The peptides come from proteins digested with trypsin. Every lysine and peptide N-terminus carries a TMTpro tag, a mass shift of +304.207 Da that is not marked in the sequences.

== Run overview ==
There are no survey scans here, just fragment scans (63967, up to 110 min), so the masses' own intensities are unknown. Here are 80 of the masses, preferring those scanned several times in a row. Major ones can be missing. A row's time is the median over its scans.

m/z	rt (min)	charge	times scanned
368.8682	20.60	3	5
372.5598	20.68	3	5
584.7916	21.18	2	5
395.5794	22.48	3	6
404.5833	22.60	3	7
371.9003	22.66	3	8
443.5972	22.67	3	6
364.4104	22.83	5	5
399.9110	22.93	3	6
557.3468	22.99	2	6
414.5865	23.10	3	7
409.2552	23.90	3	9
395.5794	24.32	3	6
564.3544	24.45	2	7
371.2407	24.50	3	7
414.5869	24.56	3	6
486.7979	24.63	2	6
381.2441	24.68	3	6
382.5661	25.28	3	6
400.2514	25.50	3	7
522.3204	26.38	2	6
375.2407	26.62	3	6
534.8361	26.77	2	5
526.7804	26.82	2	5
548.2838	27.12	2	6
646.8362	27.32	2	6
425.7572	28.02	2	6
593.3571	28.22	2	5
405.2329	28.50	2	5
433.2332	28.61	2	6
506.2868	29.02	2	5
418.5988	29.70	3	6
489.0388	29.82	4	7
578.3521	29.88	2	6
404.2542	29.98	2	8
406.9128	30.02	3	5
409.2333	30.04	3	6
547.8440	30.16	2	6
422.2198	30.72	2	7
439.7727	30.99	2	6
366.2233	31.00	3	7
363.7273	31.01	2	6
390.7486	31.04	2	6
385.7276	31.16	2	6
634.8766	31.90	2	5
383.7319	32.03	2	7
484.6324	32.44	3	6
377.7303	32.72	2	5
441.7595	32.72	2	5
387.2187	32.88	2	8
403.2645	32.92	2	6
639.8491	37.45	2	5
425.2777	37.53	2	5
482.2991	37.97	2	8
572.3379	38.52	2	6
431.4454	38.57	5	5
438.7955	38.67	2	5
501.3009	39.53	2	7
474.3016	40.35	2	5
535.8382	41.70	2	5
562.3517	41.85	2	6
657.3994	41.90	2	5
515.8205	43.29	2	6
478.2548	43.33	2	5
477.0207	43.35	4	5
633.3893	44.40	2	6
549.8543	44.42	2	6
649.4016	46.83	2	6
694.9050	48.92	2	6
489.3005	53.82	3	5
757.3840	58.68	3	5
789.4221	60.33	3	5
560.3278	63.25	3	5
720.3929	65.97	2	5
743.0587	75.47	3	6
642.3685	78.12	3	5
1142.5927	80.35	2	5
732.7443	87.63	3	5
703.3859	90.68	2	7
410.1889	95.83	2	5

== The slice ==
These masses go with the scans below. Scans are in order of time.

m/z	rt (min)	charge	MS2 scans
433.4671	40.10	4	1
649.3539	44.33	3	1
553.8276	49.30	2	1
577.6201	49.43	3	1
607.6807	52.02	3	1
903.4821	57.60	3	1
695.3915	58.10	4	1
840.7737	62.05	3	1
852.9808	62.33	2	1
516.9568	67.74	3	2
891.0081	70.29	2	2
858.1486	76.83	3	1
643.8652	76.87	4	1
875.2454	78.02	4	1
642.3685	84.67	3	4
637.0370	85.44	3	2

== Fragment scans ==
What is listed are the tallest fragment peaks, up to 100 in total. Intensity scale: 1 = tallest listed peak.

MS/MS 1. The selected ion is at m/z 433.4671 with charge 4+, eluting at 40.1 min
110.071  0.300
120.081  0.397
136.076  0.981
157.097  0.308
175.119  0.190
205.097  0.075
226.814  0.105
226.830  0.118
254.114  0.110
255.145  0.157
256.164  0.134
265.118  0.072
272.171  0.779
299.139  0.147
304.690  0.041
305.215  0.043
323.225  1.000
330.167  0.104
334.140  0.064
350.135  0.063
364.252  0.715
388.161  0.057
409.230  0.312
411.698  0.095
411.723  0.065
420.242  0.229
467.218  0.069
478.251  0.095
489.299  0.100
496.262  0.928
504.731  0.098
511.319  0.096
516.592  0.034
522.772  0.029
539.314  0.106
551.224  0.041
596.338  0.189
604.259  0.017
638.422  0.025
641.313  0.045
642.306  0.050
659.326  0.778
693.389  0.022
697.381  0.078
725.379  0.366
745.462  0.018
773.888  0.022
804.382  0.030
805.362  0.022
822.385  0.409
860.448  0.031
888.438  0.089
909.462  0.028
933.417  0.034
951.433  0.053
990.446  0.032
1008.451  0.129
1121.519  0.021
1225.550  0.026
Labelled peaks: y1 (175.12), y2 (272.17), y3 (409.23), y4 (496.26), y5 (659.33), y5^2+ (330.17), y6 (822.39), y6^2+ (411.70), y7 (951.43), y8 (1008.45), y8^2+ (504.73), b2 (489.30), b6 (909.46), y2-17 (255.15), y4-18 (478.25), y5-18 (641.31), y6-18 (804.38), y6-17 (805.36), y7-18 (933.42), y7-18^2+ (467.22), y8-18 (990.45), a1 (364.25), internal FG (205.10), internal FGE (334.14), internal GEY (350.14), internal YSH (388.16), internal YYSH (551.22), immonium H (110.07), immonium F (120.08), immonium Y (136.08), whole tag (305.22)
Proposed peptide: SPSFGEYYSHPR
Assignment confidence: 0.99

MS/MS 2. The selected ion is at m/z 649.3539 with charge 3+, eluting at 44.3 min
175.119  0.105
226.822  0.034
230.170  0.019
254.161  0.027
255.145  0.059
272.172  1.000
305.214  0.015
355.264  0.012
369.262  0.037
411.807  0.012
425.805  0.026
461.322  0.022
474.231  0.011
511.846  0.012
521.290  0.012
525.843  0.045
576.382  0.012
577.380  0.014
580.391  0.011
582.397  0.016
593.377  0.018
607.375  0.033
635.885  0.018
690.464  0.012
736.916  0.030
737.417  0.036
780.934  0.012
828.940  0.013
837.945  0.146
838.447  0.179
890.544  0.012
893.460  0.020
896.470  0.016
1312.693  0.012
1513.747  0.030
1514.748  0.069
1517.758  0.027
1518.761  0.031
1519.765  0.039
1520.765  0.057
Labelled peaks: y1 (175.12), y2 (272.17), y4 (474.23), b1^2+ (369.26), b2^2+ (425.81), b3^2+ (461.32), b4^2+ (525.84), b5^2+ (607.38), b6^2+ (635.89), b8^2+ (736.92), b10^2+ (837.95), y2-18 (254.16), y2-17 (255.15), b10-18^2+ (828.94), whole tag (305.21), b8^2+ iso1 (737.42), b10^2+ iso1 (838.45)
Proposed peptide: KIAEYGSDSDPR
Assignment confidence: 0.99

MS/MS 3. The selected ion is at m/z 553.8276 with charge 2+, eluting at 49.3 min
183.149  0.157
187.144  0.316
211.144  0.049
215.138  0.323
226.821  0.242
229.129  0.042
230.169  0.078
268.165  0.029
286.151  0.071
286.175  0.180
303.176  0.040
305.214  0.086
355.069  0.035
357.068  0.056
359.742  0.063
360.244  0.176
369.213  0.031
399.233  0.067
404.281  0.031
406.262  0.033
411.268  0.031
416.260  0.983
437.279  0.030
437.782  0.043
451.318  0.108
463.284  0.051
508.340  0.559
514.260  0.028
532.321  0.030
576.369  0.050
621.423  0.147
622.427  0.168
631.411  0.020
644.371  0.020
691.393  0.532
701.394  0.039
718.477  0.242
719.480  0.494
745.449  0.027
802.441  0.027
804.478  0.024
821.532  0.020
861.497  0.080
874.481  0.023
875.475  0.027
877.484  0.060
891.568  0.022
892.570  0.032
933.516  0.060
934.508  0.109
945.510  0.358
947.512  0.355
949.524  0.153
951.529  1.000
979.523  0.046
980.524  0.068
Labelled peaks: y3 (303.18), y4 (416.26), y6 (644.37), y7 (701.39), b1 (406.26), b2 (463.28), b3 (576.37), b4 (691.39), b5 (804.48), b6 (861.50), y2-17 (229.13), y3-17 (286.15), y4-17 (399.23), y5-17 (514.26), whole tag (305.21)
Proposed peptide: TGLDIGAR
Assignment confidence: 0.99

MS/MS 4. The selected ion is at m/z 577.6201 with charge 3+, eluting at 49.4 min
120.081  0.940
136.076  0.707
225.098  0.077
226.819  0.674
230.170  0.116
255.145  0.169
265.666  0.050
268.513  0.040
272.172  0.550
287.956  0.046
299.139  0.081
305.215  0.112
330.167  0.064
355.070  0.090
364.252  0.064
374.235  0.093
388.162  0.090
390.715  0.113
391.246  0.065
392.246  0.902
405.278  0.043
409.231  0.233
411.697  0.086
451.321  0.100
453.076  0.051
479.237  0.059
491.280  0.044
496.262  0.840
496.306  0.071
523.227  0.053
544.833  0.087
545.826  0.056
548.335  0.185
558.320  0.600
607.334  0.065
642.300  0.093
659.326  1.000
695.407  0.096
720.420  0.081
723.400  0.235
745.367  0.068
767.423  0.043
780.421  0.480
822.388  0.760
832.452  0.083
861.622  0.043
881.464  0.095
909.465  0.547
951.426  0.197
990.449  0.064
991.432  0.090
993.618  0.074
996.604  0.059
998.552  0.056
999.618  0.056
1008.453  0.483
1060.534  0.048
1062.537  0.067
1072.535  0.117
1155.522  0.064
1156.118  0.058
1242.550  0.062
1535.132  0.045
Same neutral mass as scan 1, in a different charge state, but 9 min later. Shared peaks include scan 1's y3, y4, y5, y5^2+, y6, y6^2+, y7 and y8.
Labelled peaks: y2 (272.17), y3 (409.23), y4 (496.26), y5 (659.33), y5^2+ (330.17), y6 (822.39), y6^2+ (411.70), y7 (951.43), y8 (1008.45), y9 (1155.52), y10 (1242.55), b1 (392.25), b4 (723.40), b5 (780.42), b6 (909.47), b7 (1072.54), y2-17 (255.15), y4-17 (479.24), y5-17 (642.30), y8-18 (990.45), y8-17 (991.43), b3-18 (558.32), a1 (364.25), a3 (548.34), a4 (695.41), a6 (881.46), internal SH (225.10), internal YSH (388.16), immonium F (120.08), immonium Y (136.08), whole tag (305.22)
Proposed peptide: SPSFGEYYSHPR
Assignment confidence: 0.99

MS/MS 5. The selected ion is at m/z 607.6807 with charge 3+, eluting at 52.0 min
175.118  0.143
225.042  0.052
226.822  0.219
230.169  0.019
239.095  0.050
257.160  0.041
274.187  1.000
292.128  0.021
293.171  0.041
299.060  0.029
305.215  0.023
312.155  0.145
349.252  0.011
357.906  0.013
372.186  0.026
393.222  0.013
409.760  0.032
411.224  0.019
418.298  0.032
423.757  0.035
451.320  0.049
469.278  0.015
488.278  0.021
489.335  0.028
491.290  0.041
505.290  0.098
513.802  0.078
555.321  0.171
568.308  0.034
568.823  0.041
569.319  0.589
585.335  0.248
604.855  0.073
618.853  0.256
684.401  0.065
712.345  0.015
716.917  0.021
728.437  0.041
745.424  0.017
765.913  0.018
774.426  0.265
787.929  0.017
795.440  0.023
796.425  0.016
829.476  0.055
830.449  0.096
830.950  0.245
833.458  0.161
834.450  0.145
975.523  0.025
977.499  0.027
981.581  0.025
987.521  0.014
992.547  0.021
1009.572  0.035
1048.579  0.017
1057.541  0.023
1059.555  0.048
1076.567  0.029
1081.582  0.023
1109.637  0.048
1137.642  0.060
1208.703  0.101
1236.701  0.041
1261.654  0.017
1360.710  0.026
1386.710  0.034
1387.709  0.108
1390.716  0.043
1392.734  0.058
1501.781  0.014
Labelled peaks: y1 (175.12), y2 (274.19), y4 (488.28), y5 (585.34), y5^2+ (293.17), y6 (684.40), y8 (975.52), y9 (1076.57), y12 (1261.65), y13 (1360.71), b6^2+ (423.76), b7 (1009.57), b7^2+ (505.29), b8^2+ (569.32), b9 (1236.70), b9^2+ (618.85), b11^2+ (716.92), b12^2+ (774.43), y2-17 (257.16), y3-17 (372.19), y5-17 (568.31), y7-17 (795.44), b5-17 (728.44), b6-17 (829.48), b7-17 (992.55), b12-17^2+ (765.91), a7 (981.58), a9 (1208.70), internal YQ (292.13), internal PVD (312.16), internal VPVD (411.22), whole tag (305.22)
Proposed peptide: RVGGATYQVPVDVR
Assignment confidence: 0.99

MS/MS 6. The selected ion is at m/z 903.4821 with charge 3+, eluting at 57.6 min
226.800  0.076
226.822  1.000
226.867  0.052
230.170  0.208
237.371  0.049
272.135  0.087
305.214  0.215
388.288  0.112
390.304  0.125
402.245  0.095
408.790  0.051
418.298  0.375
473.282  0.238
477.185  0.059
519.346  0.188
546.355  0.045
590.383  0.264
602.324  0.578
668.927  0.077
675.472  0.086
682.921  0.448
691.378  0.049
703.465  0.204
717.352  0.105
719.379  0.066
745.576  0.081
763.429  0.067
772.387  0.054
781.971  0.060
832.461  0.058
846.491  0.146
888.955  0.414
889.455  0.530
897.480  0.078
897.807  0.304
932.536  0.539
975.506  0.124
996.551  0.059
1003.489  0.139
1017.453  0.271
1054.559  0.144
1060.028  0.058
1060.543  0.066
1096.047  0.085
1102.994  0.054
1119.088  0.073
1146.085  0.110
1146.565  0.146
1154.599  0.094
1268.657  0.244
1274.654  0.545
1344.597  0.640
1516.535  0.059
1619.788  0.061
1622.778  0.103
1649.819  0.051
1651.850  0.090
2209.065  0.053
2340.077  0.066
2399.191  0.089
Labelled peaks: y3 (402.25), y4 (473.28), y5 (602.32), y6 (717.35), y9 (1017.45), y12 (1344.60), y13^2+ (888.96), y15^2+ (1003.49), y16^2+ (1060.03), b1 (418.30), b2 (519.35), b3 (590.38), b4 (703.47), b6 (932.54), b7^2+ (682.92), b9^2+ (781.97), b10^2+ (846.49), b13^2+ (996.55), y2-17 (272.14), a1 (390.30), a4 (675.47), prec-18^3+ (897.48), prec-17^3+ (897.81), whole tag (305.21), y13^2+ iso1 (889.46)
Proposed peptide: LTAINDKPTEGNEDEALNR
Assignment confidence: 0.99

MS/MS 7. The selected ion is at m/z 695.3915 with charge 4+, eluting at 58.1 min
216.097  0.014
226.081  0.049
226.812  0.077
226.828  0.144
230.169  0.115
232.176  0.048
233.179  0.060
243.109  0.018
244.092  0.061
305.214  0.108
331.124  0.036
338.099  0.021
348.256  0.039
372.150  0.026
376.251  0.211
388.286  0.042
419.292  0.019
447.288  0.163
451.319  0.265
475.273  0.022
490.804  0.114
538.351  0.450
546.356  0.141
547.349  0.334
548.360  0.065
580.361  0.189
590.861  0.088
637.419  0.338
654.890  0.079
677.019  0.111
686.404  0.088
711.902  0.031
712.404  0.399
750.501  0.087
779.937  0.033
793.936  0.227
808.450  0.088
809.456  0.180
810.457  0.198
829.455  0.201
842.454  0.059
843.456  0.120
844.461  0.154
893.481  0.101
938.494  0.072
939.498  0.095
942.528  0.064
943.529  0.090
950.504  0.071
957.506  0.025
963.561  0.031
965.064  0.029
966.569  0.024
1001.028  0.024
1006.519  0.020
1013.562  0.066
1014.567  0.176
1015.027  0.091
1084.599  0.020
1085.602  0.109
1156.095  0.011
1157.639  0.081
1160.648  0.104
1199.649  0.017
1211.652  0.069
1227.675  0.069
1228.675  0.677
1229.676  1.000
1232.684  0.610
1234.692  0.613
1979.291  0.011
Labelled peaks: y1 (451.32), y2 (538.35), y3 (637.42), y4 (750.50), b3^2+ (490.80), b4^2+ (547.35), b5^2+ (590.86), b6^2+ (654.89), b7^2+ (712.40), b8^2+ (793.94), b9^2+ (829.46), b10^2+ (893.48), b11^2+ (950.50), b12^2+ (1015.03), b12-17^2+ (1006.52), b15-17^2+ (1156.10), internal SQD (331.12), internal QNE (372.15), whole tag (305.21)
Proposed peptide: QDKISQDYAQNEIVSK
Assignment confidence: 0.99

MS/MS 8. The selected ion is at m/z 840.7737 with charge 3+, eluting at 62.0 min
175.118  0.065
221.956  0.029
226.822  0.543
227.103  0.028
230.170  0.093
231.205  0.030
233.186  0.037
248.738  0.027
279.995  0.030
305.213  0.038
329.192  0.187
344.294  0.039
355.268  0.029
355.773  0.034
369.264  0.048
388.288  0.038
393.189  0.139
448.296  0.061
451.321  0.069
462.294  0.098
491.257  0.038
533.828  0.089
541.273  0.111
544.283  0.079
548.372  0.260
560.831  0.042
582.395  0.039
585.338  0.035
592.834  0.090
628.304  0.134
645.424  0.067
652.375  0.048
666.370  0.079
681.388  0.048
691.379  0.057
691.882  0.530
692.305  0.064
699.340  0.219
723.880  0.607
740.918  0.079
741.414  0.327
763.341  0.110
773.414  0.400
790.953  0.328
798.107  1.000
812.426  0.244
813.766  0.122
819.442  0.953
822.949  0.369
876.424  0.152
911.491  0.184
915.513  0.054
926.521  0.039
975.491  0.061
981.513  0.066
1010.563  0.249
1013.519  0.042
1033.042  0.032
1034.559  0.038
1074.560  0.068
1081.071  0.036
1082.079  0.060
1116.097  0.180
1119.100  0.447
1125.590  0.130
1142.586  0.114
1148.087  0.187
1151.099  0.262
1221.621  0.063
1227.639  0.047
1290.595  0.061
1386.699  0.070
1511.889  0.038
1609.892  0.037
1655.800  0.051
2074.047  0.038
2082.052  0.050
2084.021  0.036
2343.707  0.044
Labelled peaks: y1 (175.12), y3 (393.19), y6 (692.31), y7 (763.34), y8 (876.42), y9 (975.49), y10 (1074.56), b1^2+ (369.26), b3^2+ (462.29), b5^2+ (592.83), b6^2+ (666.37), b7^2+ (723.88), b8^2+ (773.41), b9^2+ (822.95), y3-64 (329.19), y5-64 (541.27), y6-64 (628.30), y7-64 (699.34), y8-64 (812.43), y9-64 (911.49), y10-64 (1010.56), y11-64 (1125.59), y13-64 (1386.70), prec-64^3+ (819.44), whole tag (305.21)
Proposed peptide: KGEM[+15.9949]NFDVVIASPDAM[+15.9949]R
Assignment confidence: 0.99

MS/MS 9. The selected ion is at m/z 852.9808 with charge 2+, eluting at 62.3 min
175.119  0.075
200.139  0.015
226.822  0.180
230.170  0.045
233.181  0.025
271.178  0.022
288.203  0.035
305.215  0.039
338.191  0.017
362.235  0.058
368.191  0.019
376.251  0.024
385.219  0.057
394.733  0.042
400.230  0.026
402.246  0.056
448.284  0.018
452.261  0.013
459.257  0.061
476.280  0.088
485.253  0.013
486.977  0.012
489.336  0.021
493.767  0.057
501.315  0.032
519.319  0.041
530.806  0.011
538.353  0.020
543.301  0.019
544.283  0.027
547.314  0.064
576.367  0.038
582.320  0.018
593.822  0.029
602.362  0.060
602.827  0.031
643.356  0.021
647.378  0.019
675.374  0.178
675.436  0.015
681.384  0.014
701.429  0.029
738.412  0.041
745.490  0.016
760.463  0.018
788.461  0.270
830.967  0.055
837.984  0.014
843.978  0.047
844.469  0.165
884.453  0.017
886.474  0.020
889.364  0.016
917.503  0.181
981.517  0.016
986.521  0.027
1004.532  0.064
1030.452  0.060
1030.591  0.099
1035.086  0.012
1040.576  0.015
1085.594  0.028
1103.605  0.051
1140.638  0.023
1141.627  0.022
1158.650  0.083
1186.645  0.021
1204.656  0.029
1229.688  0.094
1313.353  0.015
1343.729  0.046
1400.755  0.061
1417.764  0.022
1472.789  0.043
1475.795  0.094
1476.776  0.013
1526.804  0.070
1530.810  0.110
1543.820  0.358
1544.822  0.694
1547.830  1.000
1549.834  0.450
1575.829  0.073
Labelled peaks: y1 (175.12), y2 (288.20), y3 (402.25), y4 (501.32), y5 (602.36), y6 (701.43), y7^2+ (394.73), y8^2+ (459.26), y9 (1030.59), y10 (1158.65), y11 (1229.69), y12 (1343.73), b1 (362.24), b2 (476.28), b3 (547.31), b4 (675.37), b5 (788.46), b6 (917.50), b7 (1004.53), b8 (1103.61), b9 (1204.66), b11 (1417.76), y2-17 (271.18), y3-17 (385.22), y10-18 (1140.64), y10-17 (1141.63), b7-18 (986.52), b8-18 (1085.59), b9-18 (1186.65), a2 (448.28), a3 (519.32), a4 (647.38), a5 (760.46), prec-18^2+ (843.98), prec-17^2+ (844.47), whole tag (305.22)
Proposed peptide: GNAQLESVTVNLR
Assignment confidence: 0.99

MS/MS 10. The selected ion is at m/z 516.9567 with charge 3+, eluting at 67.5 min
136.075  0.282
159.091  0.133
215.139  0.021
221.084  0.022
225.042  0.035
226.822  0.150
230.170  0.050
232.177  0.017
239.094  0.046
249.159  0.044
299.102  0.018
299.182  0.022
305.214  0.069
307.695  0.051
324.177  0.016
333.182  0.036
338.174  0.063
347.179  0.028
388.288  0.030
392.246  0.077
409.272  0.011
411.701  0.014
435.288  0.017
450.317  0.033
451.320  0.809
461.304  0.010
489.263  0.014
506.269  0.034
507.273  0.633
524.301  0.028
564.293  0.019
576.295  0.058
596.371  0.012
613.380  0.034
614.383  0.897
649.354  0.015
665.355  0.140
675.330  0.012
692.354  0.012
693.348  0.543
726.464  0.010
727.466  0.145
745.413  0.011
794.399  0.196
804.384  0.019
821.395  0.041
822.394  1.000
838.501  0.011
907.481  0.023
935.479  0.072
Labelled peaks: y1 (451.32), y2 (614.38), y2^2+ (307.70), y3 (727.47), b1 (392.25), b2 (507.27), b3 (693.35), b4 (822.39), b5 (935.48), y2-18 (596.37), y2-17^2+ (299.18), y4-18 (838.50), b2-18 (489.26), b4-18 (804.38), a3 (665.36), a4 (794.40), a5 (907.48), immonium Y (136.08), immonium W (159.09), whole tag (305.21)
Proposed peptide: SDWEIYK
Assignment confidence: 0.99

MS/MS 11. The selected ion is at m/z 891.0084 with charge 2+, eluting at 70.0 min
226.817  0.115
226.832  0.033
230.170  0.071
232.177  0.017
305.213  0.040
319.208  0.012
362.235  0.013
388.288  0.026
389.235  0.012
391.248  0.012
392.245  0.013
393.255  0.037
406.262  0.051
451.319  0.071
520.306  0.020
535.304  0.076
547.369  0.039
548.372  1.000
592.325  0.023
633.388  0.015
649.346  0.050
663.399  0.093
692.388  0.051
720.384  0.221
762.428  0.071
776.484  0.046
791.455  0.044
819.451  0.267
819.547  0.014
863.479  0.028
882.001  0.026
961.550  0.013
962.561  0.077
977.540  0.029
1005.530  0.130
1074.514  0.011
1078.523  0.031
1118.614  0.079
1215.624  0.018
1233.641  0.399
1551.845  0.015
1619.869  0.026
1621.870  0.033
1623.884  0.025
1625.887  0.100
Labelled peaks: y1 (451.32), y2 (548.37), y3 (663.40), y4 (776.48), y5 (962.56), b1 (406.26), b2 (535.30), b3 (592.33), b4 (649.35), b5 (720.38), b6 (819.45), b7 (1005.53), b8 (1118.61), b9 (1233.64), b9-18 (1215.62), a5 (692.39), a6 (791.46), a7 (977.54), prec-18^2+ (882.00), whole tag (305.21)
Proposed peptide: TEGGAVWLDPK
Assignment confidence: 0.99

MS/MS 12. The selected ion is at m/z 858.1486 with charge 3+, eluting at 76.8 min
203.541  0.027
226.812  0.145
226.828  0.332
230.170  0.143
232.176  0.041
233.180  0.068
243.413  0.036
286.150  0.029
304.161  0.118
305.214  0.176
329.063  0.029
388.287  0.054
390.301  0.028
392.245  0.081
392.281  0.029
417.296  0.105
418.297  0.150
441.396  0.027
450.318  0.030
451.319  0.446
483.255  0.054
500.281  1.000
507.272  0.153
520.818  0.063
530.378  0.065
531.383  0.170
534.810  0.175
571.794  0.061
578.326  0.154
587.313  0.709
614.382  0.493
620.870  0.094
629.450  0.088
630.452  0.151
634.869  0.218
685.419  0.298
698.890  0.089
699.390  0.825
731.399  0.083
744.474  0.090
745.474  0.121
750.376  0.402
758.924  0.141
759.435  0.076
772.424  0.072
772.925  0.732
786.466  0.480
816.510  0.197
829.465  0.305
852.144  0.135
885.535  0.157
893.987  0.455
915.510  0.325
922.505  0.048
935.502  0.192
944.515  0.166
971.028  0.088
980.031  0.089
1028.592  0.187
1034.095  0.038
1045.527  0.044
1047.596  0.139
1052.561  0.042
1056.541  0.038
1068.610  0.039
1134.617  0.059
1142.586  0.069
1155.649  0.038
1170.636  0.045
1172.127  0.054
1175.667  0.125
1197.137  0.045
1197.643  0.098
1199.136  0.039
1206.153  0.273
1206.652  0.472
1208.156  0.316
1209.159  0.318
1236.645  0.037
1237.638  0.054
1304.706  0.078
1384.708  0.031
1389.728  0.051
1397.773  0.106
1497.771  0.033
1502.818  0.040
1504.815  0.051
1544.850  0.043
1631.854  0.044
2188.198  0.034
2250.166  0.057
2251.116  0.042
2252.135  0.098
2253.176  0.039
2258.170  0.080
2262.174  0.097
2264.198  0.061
Labelled peaks: y1 (451.32), y2 (614.38), y3 (685.42), y4 (786.47), y5 (915.51), y6 (1028.59), y7 (1175.67), y8 (1304.71), y10 (1504.82), b1 (392.25), b2 (507.27), b4 (1068.61), b4^2+ (534.81), b5 (1155.65), b5^2+ (578.33), b6^2+ (634.87), b7 (1397.77), b7^2+ (699.39), b8 (1544.85), b8^2+ (772.93), b9^2+ (829.47), b10^2+ (893.99), b11^2+ (944.52), b12^2+ (980.03), b11-18^2+ (935.50), b12-18^2+ (971.03), b13-18^2+ (1052.56), prec-18^3+ (852.14), whole tag (305.21)
Proposed peptide: SDKESLEFLETAYK
Assignment confidence: 0.99

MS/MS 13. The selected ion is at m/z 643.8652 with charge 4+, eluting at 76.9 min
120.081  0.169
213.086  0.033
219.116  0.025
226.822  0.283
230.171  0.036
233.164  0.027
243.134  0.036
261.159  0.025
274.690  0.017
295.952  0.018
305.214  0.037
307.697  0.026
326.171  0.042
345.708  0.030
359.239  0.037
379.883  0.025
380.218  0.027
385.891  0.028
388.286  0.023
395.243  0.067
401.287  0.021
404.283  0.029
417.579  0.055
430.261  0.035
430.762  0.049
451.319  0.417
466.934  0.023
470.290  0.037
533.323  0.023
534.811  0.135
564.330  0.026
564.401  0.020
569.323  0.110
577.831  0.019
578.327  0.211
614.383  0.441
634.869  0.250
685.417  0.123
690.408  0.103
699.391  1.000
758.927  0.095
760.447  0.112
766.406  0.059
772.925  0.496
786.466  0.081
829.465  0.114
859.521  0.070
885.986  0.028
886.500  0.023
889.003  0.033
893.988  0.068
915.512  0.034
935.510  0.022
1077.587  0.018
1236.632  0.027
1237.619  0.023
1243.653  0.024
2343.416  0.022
Same neutral mass as scan 12, in a different charge state and at about the same time. Recurring here: scan 12's b8^2+, b9^2+, b10^2+, y1, y2, y3, y4 and y5.
Labelled peaks: y1 (451.32), y2 (614.38), y2^2+ (307.70), y3 (685.42), y4 (786.47), y5 (915.51), b3^2+ (470.29), b4^2+ (534.81), b5^2+ (578.33), b6^2+ (634.87), b7^2+ (699.39), b8^2+ (772.93), b9^2+ (829.47), b10^2+ (893.99), b5-18^2+ (569.32), b11-18^2+ (935.51), internal FL-28 (233.16), internal LE (243.13), internal FL (261.16), immonium F (120.08), whole tag (305.21)
Proposed peptide: SDKESLEFLETAYK
Assignment confidence: 0.99

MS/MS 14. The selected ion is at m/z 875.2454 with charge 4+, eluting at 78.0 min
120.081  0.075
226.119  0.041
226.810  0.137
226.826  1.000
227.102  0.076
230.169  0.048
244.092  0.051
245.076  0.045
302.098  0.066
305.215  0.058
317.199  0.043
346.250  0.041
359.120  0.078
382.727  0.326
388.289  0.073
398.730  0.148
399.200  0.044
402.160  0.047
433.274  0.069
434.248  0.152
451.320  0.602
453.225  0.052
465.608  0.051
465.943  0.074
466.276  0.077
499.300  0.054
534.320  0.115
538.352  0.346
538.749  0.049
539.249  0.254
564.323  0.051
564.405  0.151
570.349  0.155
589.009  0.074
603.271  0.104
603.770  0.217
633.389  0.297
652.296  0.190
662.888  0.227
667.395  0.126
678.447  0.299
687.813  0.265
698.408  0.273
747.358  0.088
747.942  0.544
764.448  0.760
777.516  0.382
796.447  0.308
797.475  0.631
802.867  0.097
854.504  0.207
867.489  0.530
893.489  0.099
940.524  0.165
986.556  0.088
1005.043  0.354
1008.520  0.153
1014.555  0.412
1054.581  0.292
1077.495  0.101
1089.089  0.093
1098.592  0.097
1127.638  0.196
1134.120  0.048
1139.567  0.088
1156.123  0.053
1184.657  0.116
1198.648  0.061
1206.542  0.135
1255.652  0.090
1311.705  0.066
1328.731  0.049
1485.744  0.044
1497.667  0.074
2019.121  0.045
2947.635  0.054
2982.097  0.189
Labelled peaks: y1 (451.32), y2 (564.41), y3 (678.45), y4 (777.52), y13^2+ (867.49), b5^2+ (570.35), b7^2+ (662.89), b8^2+ (698.41), b9^2+ (747.94), b10^2+ (797.48), b11^2+ (854.50), b13^2+ (940.52), b14^2+ (1005.04), b15^2+ (1054.58), b20^2+ (1311.71), b16-18^2+ (1089.09), internal GDE (302.10), internal SAEN (402.16), whole tag (305.22)
Proposed peptide: TSDVKGQAVVNGDEVSAENIVVNLK
Assignment confidence: 0.99
Further peaks fit a co-eluting peptide: QTVYAFLGDGEMDEPESK [z=3] - b2 (534.32), y2 (538.35), b3 (633.39), y3 (667.40), y4 (764.45), b4 (796.45), y5 (893.49), y6 (1008.52), b6 (1014.56), b7 (1127.64), b8 (1184.66), y11 (1497.67)

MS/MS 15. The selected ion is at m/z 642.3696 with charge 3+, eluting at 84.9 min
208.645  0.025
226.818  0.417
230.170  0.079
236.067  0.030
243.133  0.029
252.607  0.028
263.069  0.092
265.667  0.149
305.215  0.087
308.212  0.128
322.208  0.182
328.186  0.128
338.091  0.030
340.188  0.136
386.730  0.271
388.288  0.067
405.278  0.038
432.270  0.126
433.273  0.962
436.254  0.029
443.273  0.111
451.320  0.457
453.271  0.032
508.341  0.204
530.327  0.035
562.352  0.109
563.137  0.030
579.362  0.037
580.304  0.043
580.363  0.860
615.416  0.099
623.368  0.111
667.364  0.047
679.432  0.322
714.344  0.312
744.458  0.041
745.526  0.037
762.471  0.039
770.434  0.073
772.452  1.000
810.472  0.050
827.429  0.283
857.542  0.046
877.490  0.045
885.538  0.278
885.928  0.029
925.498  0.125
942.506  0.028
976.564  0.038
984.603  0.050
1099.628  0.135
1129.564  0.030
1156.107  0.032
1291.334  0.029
Labelled peaks: y1 (451.32), y2 (580.36), y3 (679.43), b1 (433.27), b2 (530.33), b4 (772.45), b5 (885.54), b6 (984.60), b7 (1099.63), y2-18 (562.35), y4-64 (762.47), y5-64 (877.49), y6-64 (976.56), a1 (405.28), a3 (615.42), a4 (744.46), a5 (857.54), internal LE (243.13), internal DM[+15.9949] (263.07), internal LVD (328.19), internal PLE (340.19), internal PLEL (453.27), internal PLELVD (667.36), whole tag (305.22)
Proposed peptide: QPLELVDM[+15.9949]VEK
Assignment confidence: 0.99

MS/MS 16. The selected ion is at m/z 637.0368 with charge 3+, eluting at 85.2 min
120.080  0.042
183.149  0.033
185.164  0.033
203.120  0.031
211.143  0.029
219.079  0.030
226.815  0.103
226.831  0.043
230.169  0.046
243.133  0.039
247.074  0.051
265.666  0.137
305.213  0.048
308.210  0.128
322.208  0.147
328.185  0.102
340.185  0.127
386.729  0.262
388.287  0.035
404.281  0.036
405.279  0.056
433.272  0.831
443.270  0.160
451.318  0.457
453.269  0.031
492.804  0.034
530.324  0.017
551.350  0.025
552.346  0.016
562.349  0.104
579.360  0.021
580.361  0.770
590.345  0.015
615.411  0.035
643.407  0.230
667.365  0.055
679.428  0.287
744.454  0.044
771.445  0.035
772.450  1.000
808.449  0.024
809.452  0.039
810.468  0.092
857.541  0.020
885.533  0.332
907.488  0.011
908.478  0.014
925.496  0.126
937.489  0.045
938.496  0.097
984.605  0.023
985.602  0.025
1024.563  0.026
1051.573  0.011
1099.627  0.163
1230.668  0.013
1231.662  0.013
Compared with scan 15, this peptide measures about 16.00 Da lighter. Recurring here: that scan's b2, b4, b5, b6, b7, y1, y2 and y3.
Labelled peaks: y1 (451.32), y2 (580.36), y3 (679.43), y4 (810.47), y5 (925.50), y6 (1024.56), b1 (433.27), b2 (530.32), b3 (643.41), b4 (772.45), b5 (885.53), b6 (984.61), b7 (1099.63), b8 (1230.67), y2-18 (562.35), y5-18 (907.49), a1 (405.28), a3 (615.41), a4 (744.45), a5 (857.54), internal PL-28 (183.15), internal PL (211.14), internal DM-28 (219.08), internal LE (243.13), internal DM (247.07), internal LVD (328.19), internal PLE (340.19), internal PLEL (453.27), internal PLELVD (667.37), whole tag (305.21), b6 iso1 (985.60), b8 iso1 (1231.66)
Proposed peptide: QPLELVDMVEK
Assignment confidence: 0.99

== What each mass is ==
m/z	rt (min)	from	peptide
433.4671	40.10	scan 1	SPSFGEYYSHPR
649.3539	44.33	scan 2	KIAEYGSDSDPR
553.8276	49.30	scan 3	TGLDIGAR
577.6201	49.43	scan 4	SPSFGEYYSHPR
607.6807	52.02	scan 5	RVGGATYQVPVDVR
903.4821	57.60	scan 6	LTAINDKPTEGNEDEALNR
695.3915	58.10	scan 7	QDKISQDYAQNEIVSK
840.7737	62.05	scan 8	KGEM[+15.9949]NFDVVIASPDAM[+15.9949]R
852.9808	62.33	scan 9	GNAQLESVTVNLR
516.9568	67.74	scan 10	SDWEIYK
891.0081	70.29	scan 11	TEGGAVWLDPK
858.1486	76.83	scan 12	SDKESLEFLETAYK
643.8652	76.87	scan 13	SDKESLEFLETAYK
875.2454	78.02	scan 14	TSDVKGQAVVNGDEVSAENIVVNLK
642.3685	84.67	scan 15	QPLELVDM[+15.9949]VEK
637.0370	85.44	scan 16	QPLELVDMVEK